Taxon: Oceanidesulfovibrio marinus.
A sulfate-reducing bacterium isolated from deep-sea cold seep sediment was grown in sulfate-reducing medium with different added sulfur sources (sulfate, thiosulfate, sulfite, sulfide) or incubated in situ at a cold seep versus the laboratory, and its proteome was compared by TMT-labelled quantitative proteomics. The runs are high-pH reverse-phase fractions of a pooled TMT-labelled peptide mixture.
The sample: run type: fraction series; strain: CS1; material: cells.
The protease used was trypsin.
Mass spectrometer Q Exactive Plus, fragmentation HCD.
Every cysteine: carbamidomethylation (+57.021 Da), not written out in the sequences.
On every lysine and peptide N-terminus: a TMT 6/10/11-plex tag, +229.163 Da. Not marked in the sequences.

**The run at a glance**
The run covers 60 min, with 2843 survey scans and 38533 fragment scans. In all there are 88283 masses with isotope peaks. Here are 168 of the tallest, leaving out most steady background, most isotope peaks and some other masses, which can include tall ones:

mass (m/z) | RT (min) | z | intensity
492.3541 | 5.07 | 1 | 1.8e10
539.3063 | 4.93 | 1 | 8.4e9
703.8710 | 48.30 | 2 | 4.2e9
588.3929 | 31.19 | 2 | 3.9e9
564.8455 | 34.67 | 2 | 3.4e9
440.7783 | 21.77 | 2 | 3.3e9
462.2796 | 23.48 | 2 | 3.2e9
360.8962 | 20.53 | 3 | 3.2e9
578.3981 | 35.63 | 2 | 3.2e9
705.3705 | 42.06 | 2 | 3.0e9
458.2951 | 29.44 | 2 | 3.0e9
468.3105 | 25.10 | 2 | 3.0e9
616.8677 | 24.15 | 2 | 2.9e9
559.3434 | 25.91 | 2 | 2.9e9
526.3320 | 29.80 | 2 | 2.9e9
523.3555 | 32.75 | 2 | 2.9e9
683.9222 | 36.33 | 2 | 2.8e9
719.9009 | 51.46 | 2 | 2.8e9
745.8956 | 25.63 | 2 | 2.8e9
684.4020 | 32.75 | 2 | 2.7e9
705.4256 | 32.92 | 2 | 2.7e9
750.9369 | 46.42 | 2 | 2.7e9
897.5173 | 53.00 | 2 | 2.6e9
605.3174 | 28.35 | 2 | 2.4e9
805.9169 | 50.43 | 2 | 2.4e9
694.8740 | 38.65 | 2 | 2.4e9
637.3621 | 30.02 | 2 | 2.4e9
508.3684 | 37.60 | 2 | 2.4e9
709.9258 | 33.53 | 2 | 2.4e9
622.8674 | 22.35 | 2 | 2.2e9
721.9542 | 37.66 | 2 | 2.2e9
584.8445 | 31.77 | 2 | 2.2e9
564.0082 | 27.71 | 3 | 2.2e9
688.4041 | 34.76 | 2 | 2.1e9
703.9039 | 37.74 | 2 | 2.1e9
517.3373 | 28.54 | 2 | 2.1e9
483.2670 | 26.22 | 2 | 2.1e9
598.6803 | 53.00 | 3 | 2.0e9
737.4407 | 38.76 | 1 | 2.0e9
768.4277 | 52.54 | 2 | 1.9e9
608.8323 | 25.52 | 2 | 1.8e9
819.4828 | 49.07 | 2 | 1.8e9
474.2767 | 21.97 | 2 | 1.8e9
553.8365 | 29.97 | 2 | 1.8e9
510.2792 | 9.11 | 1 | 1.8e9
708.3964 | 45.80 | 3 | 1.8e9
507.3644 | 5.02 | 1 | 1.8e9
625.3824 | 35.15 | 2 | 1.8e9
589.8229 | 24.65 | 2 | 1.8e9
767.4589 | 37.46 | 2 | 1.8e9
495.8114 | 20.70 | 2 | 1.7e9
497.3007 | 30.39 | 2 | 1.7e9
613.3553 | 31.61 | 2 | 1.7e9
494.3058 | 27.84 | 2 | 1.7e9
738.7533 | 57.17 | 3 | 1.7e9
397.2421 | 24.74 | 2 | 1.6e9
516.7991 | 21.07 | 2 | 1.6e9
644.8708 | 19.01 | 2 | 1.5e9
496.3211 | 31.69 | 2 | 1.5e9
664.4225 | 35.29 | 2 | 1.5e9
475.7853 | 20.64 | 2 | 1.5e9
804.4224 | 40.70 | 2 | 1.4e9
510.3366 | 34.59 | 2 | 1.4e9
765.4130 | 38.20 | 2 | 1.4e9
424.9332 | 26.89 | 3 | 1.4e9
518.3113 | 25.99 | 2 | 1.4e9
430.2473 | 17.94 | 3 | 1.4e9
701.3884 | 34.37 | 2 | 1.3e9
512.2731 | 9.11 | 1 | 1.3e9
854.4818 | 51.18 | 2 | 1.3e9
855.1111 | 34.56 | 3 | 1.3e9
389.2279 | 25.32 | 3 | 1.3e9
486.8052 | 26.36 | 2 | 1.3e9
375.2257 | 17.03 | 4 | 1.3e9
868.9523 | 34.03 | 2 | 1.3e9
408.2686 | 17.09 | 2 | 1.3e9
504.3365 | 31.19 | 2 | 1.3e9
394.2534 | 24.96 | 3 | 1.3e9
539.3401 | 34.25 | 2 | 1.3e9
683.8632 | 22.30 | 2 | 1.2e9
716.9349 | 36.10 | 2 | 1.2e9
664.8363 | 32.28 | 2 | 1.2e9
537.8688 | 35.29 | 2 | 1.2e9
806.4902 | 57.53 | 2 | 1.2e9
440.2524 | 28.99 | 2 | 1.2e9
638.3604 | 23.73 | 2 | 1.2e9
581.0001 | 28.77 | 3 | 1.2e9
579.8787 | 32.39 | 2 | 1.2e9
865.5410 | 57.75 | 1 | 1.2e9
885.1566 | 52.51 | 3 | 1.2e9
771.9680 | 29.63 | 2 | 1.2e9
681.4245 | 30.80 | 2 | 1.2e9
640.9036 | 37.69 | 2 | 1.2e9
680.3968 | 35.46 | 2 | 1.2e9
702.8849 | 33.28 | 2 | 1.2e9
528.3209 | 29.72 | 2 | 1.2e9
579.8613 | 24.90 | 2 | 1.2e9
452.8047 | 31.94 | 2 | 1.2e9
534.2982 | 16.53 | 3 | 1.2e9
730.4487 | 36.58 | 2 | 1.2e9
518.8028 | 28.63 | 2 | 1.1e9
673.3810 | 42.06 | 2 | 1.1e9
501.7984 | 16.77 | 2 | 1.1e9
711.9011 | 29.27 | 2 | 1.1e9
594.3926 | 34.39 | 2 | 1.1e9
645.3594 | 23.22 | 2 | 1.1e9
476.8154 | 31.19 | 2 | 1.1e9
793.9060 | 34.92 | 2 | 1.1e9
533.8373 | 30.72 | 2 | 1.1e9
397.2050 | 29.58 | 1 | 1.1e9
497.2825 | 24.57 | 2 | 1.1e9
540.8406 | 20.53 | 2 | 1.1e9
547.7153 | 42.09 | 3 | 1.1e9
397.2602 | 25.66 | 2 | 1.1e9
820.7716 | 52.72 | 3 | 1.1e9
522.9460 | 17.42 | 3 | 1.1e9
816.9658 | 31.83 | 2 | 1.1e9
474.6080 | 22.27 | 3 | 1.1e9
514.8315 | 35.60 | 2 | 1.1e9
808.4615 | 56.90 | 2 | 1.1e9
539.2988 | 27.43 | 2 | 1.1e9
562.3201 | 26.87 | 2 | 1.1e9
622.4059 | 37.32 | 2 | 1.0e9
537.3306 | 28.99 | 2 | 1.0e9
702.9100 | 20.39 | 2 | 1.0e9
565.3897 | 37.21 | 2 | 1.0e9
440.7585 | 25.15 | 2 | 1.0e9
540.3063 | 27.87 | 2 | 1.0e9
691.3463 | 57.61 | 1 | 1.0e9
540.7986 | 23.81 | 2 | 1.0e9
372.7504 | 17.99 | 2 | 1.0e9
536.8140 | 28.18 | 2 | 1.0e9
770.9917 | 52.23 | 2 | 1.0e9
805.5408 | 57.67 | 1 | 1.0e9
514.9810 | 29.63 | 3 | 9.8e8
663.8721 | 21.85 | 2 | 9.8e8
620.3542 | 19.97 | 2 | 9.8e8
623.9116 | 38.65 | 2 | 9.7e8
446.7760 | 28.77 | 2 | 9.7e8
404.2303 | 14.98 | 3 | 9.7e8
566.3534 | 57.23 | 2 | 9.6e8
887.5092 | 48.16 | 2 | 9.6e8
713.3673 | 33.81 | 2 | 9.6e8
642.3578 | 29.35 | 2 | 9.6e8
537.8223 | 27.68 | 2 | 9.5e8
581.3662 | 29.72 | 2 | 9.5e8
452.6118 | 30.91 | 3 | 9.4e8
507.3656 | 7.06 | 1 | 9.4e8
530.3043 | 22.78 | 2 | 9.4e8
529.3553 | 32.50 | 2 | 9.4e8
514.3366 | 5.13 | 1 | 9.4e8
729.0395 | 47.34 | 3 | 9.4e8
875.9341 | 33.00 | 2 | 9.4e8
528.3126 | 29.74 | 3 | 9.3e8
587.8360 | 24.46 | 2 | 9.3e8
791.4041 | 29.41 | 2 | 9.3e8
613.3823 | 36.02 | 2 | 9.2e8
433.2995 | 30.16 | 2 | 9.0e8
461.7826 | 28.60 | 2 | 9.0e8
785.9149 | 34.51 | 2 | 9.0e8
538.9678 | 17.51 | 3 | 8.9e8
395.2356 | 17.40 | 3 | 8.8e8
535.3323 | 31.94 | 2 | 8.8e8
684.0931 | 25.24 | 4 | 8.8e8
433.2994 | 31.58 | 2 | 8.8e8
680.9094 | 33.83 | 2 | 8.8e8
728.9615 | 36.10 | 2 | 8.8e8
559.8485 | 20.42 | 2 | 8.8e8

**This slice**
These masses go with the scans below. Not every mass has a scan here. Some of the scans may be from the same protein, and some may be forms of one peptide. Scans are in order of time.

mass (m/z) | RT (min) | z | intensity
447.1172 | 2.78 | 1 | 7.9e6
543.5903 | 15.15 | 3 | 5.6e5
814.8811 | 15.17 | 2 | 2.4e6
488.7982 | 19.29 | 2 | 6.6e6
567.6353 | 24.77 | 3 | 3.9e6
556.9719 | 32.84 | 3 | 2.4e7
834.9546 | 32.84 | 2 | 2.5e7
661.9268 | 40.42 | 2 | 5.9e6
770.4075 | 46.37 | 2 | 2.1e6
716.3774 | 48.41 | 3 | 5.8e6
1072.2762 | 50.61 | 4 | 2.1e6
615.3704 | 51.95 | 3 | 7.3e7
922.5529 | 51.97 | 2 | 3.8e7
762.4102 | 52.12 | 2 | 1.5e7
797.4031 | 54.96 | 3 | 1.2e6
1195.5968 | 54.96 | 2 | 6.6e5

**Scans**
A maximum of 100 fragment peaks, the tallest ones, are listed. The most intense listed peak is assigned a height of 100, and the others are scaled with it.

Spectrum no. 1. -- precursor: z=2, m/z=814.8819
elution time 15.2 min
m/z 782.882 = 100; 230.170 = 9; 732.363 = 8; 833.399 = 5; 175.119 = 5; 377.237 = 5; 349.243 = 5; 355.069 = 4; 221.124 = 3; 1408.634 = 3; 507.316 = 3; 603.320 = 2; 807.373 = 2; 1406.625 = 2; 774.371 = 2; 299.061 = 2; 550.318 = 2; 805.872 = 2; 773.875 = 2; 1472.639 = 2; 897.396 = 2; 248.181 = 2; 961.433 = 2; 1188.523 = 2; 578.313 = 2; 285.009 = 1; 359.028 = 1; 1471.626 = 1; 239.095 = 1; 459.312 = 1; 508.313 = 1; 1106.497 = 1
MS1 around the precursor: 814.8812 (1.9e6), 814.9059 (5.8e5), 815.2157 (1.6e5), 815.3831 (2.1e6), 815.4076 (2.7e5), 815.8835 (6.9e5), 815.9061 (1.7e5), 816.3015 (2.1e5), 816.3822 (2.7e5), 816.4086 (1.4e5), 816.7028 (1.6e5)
Proposed peptide: FGGSM[Oxidation]GDEQSNVR, 0.90
Peak labels: 175.12 [y1], 603.32 [y5], 732.36 [y6], 377.24 [b1], 578.31 [b4], 897.40 [b7], 1188.52 [y12-64], 833.40 [b7-64], 349.24 [a1], 550.32 [a4], 782.88 [p-64^2], 805.87 [p-18^2], 230.17 [intact tag]

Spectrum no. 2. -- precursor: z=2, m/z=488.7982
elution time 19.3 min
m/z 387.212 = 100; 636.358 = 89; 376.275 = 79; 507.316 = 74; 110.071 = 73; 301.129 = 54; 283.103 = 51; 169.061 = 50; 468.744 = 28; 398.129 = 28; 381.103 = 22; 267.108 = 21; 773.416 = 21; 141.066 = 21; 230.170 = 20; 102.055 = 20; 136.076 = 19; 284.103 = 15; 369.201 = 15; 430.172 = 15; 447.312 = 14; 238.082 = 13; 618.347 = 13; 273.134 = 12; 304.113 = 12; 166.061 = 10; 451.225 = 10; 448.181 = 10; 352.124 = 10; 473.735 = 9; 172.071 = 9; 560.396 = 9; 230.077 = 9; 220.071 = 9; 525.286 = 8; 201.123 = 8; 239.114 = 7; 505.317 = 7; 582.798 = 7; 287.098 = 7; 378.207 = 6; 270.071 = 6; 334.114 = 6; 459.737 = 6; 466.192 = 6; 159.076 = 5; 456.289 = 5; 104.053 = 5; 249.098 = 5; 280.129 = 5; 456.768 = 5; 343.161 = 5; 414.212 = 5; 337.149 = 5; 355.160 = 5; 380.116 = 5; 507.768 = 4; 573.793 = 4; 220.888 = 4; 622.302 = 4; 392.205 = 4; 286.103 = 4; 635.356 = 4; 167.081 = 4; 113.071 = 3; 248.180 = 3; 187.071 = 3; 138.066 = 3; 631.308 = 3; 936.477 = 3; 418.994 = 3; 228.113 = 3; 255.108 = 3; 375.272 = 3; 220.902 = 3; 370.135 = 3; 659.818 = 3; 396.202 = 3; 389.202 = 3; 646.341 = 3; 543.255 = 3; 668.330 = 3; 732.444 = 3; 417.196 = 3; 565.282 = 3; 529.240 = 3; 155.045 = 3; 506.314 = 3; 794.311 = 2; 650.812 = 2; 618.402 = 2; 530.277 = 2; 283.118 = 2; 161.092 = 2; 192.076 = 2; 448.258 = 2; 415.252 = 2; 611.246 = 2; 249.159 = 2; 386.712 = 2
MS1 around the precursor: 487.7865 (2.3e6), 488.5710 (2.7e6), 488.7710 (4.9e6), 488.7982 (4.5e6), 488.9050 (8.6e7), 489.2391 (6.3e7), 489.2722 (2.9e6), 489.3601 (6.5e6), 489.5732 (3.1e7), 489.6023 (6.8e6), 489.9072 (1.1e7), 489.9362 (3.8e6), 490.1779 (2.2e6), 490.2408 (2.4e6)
Proposed peptide: not identified

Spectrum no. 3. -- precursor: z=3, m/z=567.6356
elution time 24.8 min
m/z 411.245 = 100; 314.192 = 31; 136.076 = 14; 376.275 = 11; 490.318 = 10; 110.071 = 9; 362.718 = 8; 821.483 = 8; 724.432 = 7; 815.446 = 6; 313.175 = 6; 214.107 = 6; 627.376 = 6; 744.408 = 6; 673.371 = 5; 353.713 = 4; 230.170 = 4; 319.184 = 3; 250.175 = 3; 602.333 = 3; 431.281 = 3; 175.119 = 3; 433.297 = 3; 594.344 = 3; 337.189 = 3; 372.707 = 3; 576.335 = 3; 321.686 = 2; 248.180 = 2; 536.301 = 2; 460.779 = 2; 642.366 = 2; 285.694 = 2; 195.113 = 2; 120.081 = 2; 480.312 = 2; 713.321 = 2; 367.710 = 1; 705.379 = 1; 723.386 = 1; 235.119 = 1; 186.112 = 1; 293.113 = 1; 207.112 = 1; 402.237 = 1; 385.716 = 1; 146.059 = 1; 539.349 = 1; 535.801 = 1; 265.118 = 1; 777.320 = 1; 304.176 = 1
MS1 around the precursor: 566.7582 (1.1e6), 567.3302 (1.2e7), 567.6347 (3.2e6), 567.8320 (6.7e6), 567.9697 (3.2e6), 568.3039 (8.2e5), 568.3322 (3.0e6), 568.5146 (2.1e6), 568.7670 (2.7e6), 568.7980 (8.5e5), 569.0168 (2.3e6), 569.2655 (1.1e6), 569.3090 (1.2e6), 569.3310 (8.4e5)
Proposed peptide: AATEAAAYEW[Dioxidation]K, 0.75
Peak labels: 376.28 [y1], 594.34 [y2], 723.39 [y3], 602.33 [b4], 673.37 [b5], 744.41 [b6], 815.45 [b7], 576.34 [y2-18], 705.38 [y3-18], 136.08 [Imm-Y], 230.17 [intact tag]

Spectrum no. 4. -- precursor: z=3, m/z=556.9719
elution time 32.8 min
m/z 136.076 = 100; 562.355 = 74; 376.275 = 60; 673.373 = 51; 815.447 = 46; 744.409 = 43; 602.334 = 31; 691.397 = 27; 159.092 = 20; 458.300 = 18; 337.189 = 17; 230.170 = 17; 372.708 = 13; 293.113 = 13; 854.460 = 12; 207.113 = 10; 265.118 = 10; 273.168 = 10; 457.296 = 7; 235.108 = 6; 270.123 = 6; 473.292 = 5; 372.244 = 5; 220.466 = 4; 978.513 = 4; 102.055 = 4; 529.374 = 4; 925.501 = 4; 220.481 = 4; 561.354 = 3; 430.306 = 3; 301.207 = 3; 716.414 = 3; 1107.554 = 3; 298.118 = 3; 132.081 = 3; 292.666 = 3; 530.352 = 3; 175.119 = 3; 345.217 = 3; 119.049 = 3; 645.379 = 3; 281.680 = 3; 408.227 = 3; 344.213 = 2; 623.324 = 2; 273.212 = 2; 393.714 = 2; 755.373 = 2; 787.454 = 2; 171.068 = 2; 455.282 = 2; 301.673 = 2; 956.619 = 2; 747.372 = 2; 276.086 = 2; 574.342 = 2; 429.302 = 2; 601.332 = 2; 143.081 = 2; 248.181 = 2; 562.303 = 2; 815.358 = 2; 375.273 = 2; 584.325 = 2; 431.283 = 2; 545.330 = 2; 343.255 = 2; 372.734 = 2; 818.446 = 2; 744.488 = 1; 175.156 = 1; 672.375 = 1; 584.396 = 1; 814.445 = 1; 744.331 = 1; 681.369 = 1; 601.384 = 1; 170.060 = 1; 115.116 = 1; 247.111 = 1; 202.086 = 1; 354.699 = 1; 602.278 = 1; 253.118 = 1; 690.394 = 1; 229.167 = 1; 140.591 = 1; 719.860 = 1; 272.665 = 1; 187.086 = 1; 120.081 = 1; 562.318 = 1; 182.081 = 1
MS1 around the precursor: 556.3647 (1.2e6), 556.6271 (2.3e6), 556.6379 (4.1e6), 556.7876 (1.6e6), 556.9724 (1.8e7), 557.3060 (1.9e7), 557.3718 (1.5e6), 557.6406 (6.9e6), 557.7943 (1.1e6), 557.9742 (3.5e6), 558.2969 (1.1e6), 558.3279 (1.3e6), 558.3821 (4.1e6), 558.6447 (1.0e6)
Proposed peptide: AATEAAAYEWK, 0.99
Peak labels: 376.28 [y1], 562.36 [y2], 281.68 [y2^2], 691.40 [y3], 854.46 [y4], 925.50 [y5], 301.21 [b1], 372.24 [b2], 473.29 [b3], 602.33 [b4], 673.37 [b5], 744.41 [b6], 815.45 [b7], 978.51 [b8], 1107.55 [b9], 545.33 [y2-17], 273.17 [y2-17^2], 455.28 [b3-18], 584.33 [b4-18], 273.21 [a1], 574.34 [a4], 645.38 [a5], 716.41 [a6], 787.45 [a7], 143.08 [internal AA], 207.11 [internal AY-28], 235.11 [internal AY], 265.12 [internal YE-28], 293.11 [internal YE], 102.06 [Imm-E], 136.08 [Imm-Y], 159.09 [Imm-W], 230.17 [intact tag]

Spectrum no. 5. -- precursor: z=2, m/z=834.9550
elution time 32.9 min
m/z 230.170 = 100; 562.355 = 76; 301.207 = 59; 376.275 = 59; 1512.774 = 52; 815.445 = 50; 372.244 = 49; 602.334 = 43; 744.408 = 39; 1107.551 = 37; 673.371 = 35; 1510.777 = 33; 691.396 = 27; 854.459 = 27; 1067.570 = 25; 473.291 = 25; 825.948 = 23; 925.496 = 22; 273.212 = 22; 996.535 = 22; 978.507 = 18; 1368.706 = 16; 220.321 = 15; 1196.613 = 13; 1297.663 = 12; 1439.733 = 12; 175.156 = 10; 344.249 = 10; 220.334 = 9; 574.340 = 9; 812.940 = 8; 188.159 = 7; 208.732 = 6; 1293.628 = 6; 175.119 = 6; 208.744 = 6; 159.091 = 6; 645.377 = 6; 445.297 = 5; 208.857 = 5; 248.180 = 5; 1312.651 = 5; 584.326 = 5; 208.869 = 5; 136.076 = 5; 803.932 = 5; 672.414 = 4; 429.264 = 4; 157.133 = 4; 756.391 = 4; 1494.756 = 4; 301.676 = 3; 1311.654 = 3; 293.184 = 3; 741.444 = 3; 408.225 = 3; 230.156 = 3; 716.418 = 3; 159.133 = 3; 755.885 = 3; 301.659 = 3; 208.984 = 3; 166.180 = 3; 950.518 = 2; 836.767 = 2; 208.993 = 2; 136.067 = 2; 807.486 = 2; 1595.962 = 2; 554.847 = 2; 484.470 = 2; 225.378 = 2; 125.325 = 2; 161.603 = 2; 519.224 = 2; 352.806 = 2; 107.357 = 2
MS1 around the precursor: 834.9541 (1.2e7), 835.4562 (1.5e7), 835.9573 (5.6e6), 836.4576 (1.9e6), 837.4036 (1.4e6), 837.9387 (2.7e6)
Same neutral mass as scan 4, in a different charge state and at about the same time. Recurring here: scan 4's b7, b8, b9, y1, y2, y3, y4 and y5.
Proposed peptide: AATEAAAYEWK, 0.99
Peak labels: 376.28 [y1], 562.36 [y2], 691.40 [y3], 854.46 [y4], 925.50 [y5], 996.54 [y6], 1067.57 [y7], 1196.61 [y8], 1297.66 [y9], 1368.71 [y10], 301.21 [b1], 372.24 [b2], 473.29 [b3], 602.33 [b4], 673.37 [b5], 744.41 [b6], 815.45 [b7], 978.51 [b8], 1107.55 [b9], 1293.63 [b10], 584.33 [b4-18], 273.21 [a1], 344.25 [a2], 445.30 [a3], 574.34 [a4], 645.38 [a5], 950.52 [a8], 825.95 [p-18^2], 136.08 [Imm-Y], 159.09 [Imm-W], 230.17 [intact tag]

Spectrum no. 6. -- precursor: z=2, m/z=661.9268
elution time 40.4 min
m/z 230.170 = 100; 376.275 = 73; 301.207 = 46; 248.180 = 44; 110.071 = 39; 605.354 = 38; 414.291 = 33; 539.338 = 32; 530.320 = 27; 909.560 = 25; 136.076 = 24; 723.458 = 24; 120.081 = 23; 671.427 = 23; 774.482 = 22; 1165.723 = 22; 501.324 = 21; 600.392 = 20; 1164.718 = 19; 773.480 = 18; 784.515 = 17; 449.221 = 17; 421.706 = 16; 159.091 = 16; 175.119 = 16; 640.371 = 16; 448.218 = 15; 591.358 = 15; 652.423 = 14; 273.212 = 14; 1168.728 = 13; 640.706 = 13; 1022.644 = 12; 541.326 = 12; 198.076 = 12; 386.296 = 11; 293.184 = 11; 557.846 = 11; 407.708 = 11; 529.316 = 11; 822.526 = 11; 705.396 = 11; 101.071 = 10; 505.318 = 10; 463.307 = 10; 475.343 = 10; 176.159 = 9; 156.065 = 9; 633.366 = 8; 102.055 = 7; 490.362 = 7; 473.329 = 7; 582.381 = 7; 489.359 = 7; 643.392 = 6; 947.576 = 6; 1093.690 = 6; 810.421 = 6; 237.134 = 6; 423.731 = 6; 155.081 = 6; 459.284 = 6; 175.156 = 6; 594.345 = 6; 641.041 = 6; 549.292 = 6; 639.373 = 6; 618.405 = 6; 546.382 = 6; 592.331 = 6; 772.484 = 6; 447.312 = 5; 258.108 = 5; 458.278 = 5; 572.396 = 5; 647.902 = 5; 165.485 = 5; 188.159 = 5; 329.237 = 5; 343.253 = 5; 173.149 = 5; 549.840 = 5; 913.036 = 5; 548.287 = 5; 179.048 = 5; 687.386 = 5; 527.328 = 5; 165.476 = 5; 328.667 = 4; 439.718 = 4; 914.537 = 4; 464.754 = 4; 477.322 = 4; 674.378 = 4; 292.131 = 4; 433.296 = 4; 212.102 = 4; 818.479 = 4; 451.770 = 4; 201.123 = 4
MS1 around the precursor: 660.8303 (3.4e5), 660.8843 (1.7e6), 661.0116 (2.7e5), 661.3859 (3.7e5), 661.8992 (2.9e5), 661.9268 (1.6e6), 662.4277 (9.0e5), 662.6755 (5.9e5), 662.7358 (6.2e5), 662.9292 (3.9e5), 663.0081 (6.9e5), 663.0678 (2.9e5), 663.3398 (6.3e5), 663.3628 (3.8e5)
Proposed peptide: AISVAIYK, 0.99
Peak labels: 376.28 [y1], 539.34 [y2], 652.42 [y3], 723.46 [y4], 822.53 [y5], 909.56 [y6], 1022.64 [y7], 301.21 [b1], 414.29 [b2], 501.32 [b3], 600.39 [b4], 671.43 [b5], 784.52 [b6], 947.58 [b7], 582.38 [b4-18], 273.21 [a1], 386.30 [a2], 473.33 [a3], 572.40 [a4], 136.08 [Imm-Y], 230.17 [intact tag]

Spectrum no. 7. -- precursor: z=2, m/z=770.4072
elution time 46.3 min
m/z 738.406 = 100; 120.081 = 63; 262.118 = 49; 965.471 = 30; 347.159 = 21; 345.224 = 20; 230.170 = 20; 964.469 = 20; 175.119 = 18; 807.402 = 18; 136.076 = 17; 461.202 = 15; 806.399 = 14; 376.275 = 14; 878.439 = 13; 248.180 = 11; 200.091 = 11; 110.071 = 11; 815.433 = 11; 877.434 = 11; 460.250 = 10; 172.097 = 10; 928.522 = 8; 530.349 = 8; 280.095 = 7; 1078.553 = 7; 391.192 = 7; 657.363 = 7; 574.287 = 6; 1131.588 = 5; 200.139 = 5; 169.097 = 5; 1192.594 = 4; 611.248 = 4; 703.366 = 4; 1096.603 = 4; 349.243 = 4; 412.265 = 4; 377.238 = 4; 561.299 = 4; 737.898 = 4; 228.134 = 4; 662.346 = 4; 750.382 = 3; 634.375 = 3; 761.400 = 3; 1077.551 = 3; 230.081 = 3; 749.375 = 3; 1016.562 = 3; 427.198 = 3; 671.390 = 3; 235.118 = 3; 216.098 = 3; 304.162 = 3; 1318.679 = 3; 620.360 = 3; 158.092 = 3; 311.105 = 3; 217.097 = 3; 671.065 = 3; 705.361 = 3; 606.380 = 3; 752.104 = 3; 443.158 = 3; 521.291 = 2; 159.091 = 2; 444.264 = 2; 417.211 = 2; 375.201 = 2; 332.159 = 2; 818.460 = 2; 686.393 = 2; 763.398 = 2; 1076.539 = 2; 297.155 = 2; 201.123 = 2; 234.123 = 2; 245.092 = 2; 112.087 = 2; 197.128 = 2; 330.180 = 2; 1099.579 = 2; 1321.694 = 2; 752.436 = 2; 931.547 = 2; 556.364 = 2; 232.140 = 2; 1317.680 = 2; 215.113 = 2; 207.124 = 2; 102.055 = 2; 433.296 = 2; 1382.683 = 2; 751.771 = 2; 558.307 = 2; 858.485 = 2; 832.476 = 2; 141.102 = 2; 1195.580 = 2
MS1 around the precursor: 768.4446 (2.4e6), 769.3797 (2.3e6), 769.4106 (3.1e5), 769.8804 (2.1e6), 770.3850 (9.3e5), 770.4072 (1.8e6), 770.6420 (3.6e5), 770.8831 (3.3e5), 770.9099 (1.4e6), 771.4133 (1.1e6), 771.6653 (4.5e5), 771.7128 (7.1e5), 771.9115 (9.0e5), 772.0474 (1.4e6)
Proposed peptide: FGSIAM[Oxidation]LDDLGR, 0.99
Peak labels: 175.12 [y1], 232.14 [y2], 345.22 [y3], 460.25 [y4], 377.24 [b1], 521.29 [b3], 634.38 [b4], 1195.58 [b9], 158.09 [y1-17], 215.11 [y2-17], 1099.58 [y11-64], 1016.56 [b8-64], 1131.59 [b9-64], 349.24 [a1], 606.38 [a4], 738.41 [p-64^2], 761.40 [p-18^2], 112.09 [Imm-R-17], 120.08 [Imm-F], 230.17 [intact tag]

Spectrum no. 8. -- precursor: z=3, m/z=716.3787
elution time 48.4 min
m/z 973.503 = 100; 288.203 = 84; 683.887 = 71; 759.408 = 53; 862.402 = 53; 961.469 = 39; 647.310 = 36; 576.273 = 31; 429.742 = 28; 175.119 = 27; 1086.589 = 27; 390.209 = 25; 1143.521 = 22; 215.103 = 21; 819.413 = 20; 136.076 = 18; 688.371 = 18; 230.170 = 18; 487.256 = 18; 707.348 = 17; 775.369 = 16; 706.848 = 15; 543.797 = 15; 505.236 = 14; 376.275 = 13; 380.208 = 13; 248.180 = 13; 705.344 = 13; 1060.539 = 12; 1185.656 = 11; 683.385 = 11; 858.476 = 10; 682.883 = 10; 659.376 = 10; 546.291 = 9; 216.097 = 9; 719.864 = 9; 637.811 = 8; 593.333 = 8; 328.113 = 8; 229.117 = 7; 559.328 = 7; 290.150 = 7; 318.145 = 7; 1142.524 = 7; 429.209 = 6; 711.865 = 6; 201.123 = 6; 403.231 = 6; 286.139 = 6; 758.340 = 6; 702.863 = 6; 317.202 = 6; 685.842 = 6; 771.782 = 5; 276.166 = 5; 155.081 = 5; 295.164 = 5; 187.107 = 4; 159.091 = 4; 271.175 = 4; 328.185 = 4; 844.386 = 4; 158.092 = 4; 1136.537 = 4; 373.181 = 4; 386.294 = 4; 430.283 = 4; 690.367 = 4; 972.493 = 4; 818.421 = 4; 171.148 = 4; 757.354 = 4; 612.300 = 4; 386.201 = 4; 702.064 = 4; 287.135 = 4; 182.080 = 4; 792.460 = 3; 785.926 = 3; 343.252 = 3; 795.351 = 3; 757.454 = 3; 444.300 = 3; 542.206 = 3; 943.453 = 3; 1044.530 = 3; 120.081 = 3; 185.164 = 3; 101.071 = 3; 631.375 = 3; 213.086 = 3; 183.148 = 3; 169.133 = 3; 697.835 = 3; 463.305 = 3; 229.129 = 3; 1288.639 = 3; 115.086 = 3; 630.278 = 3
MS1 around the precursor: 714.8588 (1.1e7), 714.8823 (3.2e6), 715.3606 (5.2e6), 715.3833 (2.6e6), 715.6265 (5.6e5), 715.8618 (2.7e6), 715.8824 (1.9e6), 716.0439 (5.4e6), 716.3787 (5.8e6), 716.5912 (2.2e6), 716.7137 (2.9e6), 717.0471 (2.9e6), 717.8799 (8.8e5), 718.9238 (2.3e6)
Proposed peptide: ITDEAVDLVVSQAADNTR picked at isotope +1, 0.99
Peak labels: 175.12 [y1], 276.17 [y2], 390.21 [y3], 505.24 [y4], 576.27 [y5], 647.31 [y6], 775.37 [y7], 862.40 [y8], 961.47 [y9], 1060.54 [y10], 1288.64 [y12], 343.25 [b1], 444.30 [b2], 559.33 [b3], 688.37 [b4], 759.41 [b5], 858.48 [b6], 973.50 [b7], 1086.59 [b8], 1185.66 [b9], 158.09 [y1-17], 373.18 [y3-17], 630.28 [y6-17], 757.35 [y7-18], 758.34 [y7-17], 844.39 [y8-18], 943.45 [y9-18], 685.84 [y13-17^2], 187.11 [internal VS], 201.12 [internal DL-28], 215.10 [internal VD], 216.10 [internal SQ], 229.12 [internal DL], 286.14 [internal AVD], 287.14 [internal SQA], 328.19 [internal VDL], 386.20 [internal VSQA], 101.07 [Imm-Q], 230.17 [intact tag]

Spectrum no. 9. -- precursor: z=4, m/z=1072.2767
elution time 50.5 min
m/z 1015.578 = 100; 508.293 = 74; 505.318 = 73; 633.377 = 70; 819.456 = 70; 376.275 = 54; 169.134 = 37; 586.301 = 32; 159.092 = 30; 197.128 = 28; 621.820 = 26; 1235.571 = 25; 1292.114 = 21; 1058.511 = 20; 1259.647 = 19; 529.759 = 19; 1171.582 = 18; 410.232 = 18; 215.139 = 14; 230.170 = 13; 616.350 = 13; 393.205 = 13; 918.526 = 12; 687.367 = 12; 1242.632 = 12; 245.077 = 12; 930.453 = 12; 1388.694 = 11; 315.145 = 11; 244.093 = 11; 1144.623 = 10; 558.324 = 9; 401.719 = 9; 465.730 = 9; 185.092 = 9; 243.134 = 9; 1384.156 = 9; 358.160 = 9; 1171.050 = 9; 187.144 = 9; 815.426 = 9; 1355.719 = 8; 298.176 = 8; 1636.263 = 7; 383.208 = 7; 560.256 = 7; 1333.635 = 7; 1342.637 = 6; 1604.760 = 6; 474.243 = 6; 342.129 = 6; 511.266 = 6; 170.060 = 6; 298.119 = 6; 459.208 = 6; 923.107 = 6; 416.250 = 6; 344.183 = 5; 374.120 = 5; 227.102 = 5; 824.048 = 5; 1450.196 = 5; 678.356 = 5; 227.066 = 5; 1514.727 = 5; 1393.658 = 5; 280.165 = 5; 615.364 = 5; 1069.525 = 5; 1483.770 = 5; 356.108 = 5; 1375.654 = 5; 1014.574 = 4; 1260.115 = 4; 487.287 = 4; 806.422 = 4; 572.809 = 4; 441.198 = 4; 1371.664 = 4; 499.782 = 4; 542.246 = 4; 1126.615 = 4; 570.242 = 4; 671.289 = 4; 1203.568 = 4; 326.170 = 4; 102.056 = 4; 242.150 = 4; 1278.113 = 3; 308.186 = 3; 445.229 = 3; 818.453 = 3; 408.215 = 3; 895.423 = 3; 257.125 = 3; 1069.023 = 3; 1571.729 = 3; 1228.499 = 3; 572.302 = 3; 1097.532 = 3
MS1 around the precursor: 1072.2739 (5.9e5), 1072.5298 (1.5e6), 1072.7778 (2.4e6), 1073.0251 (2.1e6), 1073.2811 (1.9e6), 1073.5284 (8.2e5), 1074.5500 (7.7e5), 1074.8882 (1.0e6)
Proposed peptide: WAAEQDQIALQQCLDHGM[Oxidation]EITTLEDEPVWQEK, 0.99
Peak labels: 376.28 [y1], 505.32 [y2], 633.38 [y3], 819.46 [y4], 410.23 [y4^2], 918.53 [y5], 1015.58 [y6], 508.29 [y6^2], 1144.62 [y7], 572.81 [y7^2], 1259.65 [y8], 1388.69 [y9], 416.25 [b1], 487.29 [b2], 558.32 [b3], 687.37 [b4], 815.43 [b5], 930.45 [b6], 1058.51 [b7], 1242.63 [b9], 1355.72 [b10], 1483.77 [b11], 1069.02 [b16^2], 1097.53 [b17^2], 1171.05 [b18^2], 1235.57 [b19^2], 1292.11 [b20^2], 1342.64 [b21^2], 1571.73 [b25^2], 1636.26 [b26^2], 615.36 [y3-18], 616.35 [y3-17], 308.19 [y3-18^2], 401.72 [y4-17^2], 499.78 [y6-17^2], 1126.62 [y7-18], 621.82 [y8-17^2], 1371.66 [y9-17], 1393.66 [y21-17^2], 1333.64 [b21-18^2], 1384.16 [b22-18^2], 169.13 [internal PV-28], 187.14 [internal IT-28], 197.13 [internal PV], 215.14 [internal IT], 227.07 [internal ED-18], 227.10 [internal EP], 242.15 [internal QI], 243.13 [internal EI], 244.09 [internal QD], 245.08 [internal ED], 257.13 [internal QQ], 315.15 [internal WQ], 326.17 [internal EPV], 342.13 [internal DEP], 344.18 [internal EIT], 356.11 [internal EDE-18], 358.16 [internal LED], 374.12 [internal EDE], 383.21 [internal PVW], 441.20 [internal DEPV], 445.23 [internal EITT], 459.21 [internal TLED], 511.27 [internal PVWQ], 102.06 [Imm-E], 159.09 [Imm-W], 230.17 [intact tag], 1069.53 [b16^2+i]

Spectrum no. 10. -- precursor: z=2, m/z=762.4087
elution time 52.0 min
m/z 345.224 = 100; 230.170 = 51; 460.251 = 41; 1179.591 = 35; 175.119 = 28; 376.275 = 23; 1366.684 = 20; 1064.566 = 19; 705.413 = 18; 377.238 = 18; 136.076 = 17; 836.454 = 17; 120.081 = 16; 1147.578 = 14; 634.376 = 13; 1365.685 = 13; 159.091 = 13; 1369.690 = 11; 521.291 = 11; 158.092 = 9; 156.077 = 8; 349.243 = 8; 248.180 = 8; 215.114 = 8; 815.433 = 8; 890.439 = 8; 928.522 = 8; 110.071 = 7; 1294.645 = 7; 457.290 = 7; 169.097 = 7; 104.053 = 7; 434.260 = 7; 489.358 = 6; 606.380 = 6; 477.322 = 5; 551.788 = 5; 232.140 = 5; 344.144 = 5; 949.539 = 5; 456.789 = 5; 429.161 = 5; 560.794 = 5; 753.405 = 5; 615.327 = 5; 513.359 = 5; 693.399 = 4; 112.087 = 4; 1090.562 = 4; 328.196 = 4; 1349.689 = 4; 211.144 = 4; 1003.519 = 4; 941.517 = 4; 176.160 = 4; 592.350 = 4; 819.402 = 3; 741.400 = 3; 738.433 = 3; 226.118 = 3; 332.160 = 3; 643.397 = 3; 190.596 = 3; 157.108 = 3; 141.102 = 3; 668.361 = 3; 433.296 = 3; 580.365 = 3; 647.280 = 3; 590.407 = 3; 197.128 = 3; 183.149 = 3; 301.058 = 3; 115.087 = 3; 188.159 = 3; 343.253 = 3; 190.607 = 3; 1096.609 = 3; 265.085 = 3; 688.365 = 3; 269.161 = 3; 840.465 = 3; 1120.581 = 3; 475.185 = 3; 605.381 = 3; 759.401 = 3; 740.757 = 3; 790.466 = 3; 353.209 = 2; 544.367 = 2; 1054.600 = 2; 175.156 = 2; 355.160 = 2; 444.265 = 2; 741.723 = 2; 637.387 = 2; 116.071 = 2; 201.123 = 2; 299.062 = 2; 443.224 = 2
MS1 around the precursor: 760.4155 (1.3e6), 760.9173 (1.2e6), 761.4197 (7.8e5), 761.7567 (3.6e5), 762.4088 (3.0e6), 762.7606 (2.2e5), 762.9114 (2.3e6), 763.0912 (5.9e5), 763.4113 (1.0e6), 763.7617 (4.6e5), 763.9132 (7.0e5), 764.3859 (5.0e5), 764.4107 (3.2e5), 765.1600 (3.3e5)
Against scan 7, the neutral mass is about 16.00 Da lighter. The peaks in common include scan 7's b1, b3, b4, y1, y2, y3 and y4. Moved by the same mass: scan 7's b9 to 1179.59.
Proposed peptide: FGSIAMLDDLGR, 0.99
Peak labels: 175.12 [y1], 232.14 [y2], 345.22 [y3], 460.25 [y4], 688.37 [y6], 819.40 [y7], 890.44 [y8], 1003.52 [y9], 1090.56 [y10], 1147.58 [y11], 377.24 [b1], 434.26 [b2], 521.29 [b3], 634.38 [b4], 705.41 [b5], 836.45 [b6], 949.54 [b7], 1064.57 [b8], 1179.59 [b9], 1349.69 [b11], 157.11 [y1-18], 158.09 [y1-17], 215.11 [y2-17], 328.20 [y3-17], 443.22 [y4-17], 349.24 [a1], 606.38 [a4], 753.41 [p-18^2], 201.12 [internal SI], 344.14 [internal LDD], 475.19 [internal MLDD], 104.05 [Imm-M], 112.09 [Imm-R-17], 120.08 [Imm-F], 230.17 [intact tag]

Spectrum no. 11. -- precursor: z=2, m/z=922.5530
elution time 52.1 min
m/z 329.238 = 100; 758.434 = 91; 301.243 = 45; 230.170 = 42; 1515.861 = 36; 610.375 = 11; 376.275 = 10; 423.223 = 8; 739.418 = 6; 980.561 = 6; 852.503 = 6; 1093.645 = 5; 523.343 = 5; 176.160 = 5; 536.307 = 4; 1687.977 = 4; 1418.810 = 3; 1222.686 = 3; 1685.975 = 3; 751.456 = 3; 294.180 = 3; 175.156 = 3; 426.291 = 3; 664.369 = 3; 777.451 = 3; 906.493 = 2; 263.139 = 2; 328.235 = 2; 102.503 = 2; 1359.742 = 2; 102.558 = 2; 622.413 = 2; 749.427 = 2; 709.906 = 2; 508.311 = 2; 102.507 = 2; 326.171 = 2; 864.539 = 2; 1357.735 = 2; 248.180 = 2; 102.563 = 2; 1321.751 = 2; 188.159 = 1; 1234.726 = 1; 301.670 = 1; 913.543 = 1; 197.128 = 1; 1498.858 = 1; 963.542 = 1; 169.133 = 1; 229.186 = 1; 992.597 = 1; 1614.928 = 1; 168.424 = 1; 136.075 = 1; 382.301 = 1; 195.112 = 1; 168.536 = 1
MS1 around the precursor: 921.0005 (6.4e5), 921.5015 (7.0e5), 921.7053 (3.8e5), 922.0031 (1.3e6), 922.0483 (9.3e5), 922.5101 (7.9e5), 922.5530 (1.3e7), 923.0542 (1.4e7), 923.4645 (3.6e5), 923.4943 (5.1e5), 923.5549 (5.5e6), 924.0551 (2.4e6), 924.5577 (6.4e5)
Proposed peptide: VPPVEIQLESFK, 0.99
Peak labels: 376.28 [y1], 610.38 [y3], 739.42 [y4], 852.50 [y5], 980.56 [y6], 1093.65 [y7], 1222.69 [y8], 1418.81 [y10], 709.91 [y10^2], 1515.86 [y11], 758.43 [y11^2], 329.24 [b1], 426.29 [b2], 523.34 [b3], 622.41 [b4], 751.46 [b5], 864.54 [b6], 992.60 [b7], 1234.73 [b9], 1321.75 [b10], 963.54 [y6-17], 749.43 [y11-18^2], 301.24 [a1], 913.54 [p-18^2], 169.13 [internal PV-28], 195.11 [internal PP], 197.13 [internal PV], 294.18 [internal PPV], 326.17 [internal PVE], 423.22 [internal PPVE], 536.31 [internal PPVEI], 664.37 [internal PPVEIQ], 230.17 [intact tag]

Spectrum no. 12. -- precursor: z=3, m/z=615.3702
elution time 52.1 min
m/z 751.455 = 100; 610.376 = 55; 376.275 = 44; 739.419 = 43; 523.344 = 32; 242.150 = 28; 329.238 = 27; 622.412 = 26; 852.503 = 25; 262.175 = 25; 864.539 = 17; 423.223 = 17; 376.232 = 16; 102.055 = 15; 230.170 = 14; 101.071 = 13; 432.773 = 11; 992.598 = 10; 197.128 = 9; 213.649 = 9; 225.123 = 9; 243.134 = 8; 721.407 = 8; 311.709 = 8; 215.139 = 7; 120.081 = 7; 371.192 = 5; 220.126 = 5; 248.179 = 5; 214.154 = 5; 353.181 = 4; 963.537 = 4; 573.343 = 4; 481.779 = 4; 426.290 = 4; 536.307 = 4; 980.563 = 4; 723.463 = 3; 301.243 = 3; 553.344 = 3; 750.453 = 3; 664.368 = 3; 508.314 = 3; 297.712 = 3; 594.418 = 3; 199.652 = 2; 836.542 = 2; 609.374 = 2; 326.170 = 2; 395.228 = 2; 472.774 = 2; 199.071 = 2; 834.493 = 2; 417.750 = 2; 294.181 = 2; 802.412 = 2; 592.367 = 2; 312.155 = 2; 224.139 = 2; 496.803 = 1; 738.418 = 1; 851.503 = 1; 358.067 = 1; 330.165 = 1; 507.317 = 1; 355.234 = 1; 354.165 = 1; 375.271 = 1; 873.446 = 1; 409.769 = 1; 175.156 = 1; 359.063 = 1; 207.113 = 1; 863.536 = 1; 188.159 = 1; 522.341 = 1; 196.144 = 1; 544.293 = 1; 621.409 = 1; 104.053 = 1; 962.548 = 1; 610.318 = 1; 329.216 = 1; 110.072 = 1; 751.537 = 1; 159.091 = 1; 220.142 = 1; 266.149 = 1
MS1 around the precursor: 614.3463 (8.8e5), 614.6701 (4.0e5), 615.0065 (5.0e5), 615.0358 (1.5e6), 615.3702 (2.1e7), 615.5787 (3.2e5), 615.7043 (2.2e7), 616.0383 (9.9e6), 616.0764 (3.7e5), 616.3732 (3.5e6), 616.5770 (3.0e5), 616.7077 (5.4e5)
The same neutral mass as scan 11, at another charge and at about the same time. The peaks in common include scan 11's b5, b6, b7, y1, y3, y4, y5 and y6.
Proposed peptide: VPPVEIQLESFK, 0.99
Peak labels: 376.28 [y1], 262.18 [y2^2], 610.38 [y3], 739.42 [y4], 852.50 [y5], 980.56 [y6], 329.24 [b1], 426.29 [b2], 523.34 [b3], 622.41 [b4], 751.46 [b5], 864.54 [b6], 992.60 [b7], 592.37 [y3-18], 721.41 [y4-18], 834.49 [y5-18], 417.75 [y5-18^2], 962.55 [y6-18], 963.54 [y6-17], 481.78 [y6-18^2], 301.24 [a1], 594.42 [a4], 723.46 [a5], 836.54 [a6], 197.13 [internal PV], 214.15 [internal IQ-28], 215.14 [internal EI-28], 225.12 [internal EI-18], 242.15 [internal IQ], 243.13 [internal EI], 294.18 [internal PPV], 312.16 [internal LES-18], 326.17 [internal PVE], 330.17 [internal LES], 353.18 [internal EIQ-18], 355.23 [internal IQL], 371.19 [internal EIQ], 423.22 [internal PPVE], 536.31 [internal PPVEI], 664.37 [internal PPVEIQ], 101.07 [Imm-Q], 102.06 [Imm-E], 120.08 [Imm-F], 230.17 [intact tag]

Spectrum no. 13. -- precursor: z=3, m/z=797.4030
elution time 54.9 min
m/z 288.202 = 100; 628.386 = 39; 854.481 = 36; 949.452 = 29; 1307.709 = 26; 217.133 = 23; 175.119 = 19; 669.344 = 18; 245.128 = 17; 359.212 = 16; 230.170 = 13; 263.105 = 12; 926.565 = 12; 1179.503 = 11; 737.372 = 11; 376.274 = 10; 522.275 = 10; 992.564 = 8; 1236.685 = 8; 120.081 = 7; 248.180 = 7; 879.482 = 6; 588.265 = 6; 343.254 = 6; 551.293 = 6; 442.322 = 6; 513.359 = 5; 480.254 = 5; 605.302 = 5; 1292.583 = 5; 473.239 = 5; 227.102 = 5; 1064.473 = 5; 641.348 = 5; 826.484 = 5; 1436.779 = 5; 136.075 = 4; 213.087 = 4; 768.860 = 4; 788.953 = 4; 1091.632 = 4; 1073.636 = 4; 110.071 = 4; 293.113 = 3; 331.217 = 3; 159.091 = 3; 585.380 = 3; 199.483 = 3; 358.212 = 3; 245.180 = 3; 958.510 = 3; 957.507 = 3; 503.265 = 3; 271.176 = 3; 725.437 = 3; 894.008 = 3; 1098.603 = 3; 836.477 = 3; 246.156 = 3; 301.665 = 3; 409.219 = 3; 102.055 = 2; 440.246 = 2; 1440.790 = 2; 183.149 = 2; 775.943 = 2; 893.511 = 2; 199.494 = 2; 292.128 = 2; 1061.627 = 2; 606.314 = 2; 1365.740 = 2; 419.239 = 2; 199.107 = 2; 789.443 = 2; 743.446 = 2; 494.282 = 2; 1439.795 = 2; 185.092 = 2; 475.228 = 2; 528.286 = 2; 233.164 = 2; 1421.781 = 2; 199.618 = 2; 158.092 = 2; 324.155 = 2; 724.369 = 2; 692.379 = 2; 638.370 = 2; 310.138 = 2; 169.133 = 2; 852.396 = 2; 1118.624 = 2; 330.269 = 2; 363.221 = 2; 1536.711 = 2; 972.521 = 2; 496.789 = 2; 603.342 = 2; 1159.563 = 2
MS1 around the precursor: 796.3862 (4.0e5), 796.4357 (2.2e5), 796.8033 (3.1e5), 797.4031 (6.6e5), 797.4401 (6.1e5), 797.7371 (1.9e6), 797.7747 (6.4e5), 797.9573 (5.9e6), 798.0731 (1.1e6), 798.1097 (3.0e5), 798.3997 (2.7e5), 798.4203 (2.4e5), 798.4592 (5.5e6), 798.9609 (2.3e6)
Proposed peptide: IVADPEPFLDDPDWAAYAR, 0.99
Peak labels: 175.12 [y1], 246.16 [y2], 409.22 [y3], 480.25 [y4], 551.29 [y5], 737.37 [y6], 852.40 [y7], 949.45 [y8], 475.23 [y8^2], 1064.47 [y9], 1179.50 [y10], 1292.58 [y11], 1536.71 [y13], 768.86 [y13^2], 343.25 [b1], 442.32 [b2], 513.36 [b3], 628.39 [b4], 725.44 [b5], 854.48 [b6], 1098.60 [b8], 158.09 [y1-17], 836.48 [b6-18], 826.48 [a6], 324.16 [internal PEP], 358.21 [internal PFL], 473.24 [internal PFLD], 588.27 [internal PFLDD], 102.06 [Imm-E], 120.08 [Imm-F], 136.08 [Imm-Y], 159.09 [Imm-W], 230.17 [intact tag]

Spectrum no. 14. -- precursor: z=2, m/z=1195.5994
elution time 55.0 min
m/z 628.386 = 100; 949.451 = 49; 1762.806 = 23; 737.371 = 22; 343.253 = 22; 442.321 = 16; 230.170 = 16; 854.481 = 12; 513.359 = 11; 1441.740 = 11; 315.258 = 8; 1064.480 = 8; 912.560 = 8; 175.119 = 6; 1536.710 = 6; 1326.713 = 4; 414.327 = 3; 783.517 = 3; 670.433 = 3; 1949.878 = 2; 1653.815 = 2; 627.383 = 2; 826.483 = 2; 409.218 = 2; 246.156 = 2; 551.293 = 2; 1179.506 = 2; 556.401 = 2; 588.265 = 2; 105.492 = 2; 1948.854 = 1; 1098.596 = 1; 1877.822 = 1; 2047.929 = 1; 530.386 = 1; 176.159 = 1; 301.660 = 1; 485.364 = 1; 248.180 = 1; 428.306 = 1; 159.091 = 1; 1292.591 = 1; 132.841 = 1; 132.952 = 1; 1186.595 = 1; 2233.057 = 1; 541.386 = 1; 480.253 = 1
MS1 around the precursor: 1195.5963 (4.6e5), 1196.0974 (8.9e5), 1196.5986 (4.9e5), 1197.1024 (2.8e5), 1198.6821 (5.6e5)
The same neutral mass as scan 13, in a different charge state and at about the same time. Recurring here: scan 13's y4, y5, y6, y8, y9, y10, y11 and y13.
Proposed peptide: IVADPEPFLDDPDWAAYAR, 0.99
Peak labels: 175.12 [y1], 246.16 [y2], 409.22 [y3], 480.25 [y4], 551.29 [y5], 737.37 [y6], 949.45 [y8], 1064.48 [y9], 1179.51 [y10], 1292.59 [y11], 1536.71 [y13], 1762.81 [y15], 1877.82 [y16], 1948.85 [y17], 2047.93 [y18], 343.25 [b1], 442.32 [b2], 513.36 [b3], 628.39 [b4], 854.48 [b6], 1098.60 [b8], 1326.71 [b10], 1441.74 [b11], 1653.82 [b13], 315.26 [a1], 414.33 [a2], 485.36 [a3], 826.48 [a6], 1186.60 [p-18^2], 588.27 [internal PFLDD], 159.09 [Imm-W], 230.17 [intact tag]

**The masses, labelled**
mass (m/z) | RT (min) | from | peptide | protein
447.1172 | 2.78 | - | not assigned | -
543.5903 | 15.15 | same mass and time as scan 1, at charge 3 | FGGSM[Oxidation]GDEQSNVR | TRAP transporter substrate-binding protein (A0ABX6NDM4)
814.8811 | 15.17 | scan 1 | FGGSM[Oxidation]GDEQSNVR | TRAP transporter substrate-binding protein (A0ABX6NDM4)
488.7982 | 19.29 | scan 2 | not assigned | -
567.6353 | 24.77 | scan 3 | AATEAAAYEW[Dioxidation]K (uncertain) | TRAP transporter substrate-binding protein (A0ABX6NDM4), if the peptide is right
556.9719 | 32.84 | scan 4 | AATEAAAYEWK | TRAP transporter substrate-binding protein (A0ABX6NDM4)
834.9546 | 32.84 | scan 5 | AATEAAAYEWK | TRAP transporter substrate-binding protein (A0ABX6NDM4)
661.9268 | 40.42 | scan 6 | AISVAIYK | AAA family ATPase (A0A6P1ZLI4)
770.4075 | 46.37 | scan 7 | FGSIAM[Oxidation]LDDLGR | AAA family ATPase (A0A6P1ZLI4)
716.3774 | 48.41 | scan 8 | ITDEAVDLVVSQAADNTR picked at isotope +1 | AAA family ATPase (A0A6P1ZLI4)
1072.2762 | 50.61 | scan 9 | WAAEQDQIALQQCLDHGM[Oxidation]EITTLEDEPVWQEK | TRAP transporter substrate-binding protein (A0ABX6NDM4)
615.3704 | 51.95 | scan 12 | VPPVEIQLESFK | TRAP transporter substrate-binding protein (A0ABX6NDM4)
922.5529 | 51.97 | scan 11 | VPPVEIQLESFK | TRAP transporter substrate-binding protein (A0ABX6NDM4)
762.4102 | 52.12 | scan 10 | FGSIAMLDDLGR | AAA family ATPase (A0A6P1ZLI4)
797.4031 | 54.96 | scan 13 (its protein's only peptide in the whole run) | IVADPEPFLDDPDWAAYAR | 3'-phosphate/5'-hydroxy nucleic acid ligase (A0ABX6NHN1) (rests on one peptide)
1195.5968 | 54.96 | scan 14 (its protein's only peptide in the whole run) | IVADPEPFLDDPDWAAYAR | 3'-phosphate/5'-hydroxy nucleic acid ligase (A0ABX6NHN1) (rests on one peptide)

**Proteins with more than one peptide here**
- Scans 1, 4, 5, 9, 11 and 12: 4 peptides of TRAP transporter substrate-binding protein (E8L03_07090, A0ABX6NDM4). These scans cover residues 67-79, 174-185 and 263-305 of its 332 residues. Scan 3 may belong here too.
- Scans 6, 7, 8 and 10: 3 peptides of AAA family ATPase (DQK91_01660, A0A6P1ZLI4). These scans cover residues 74-81, 304-315 and 346-363 of its 416 residues.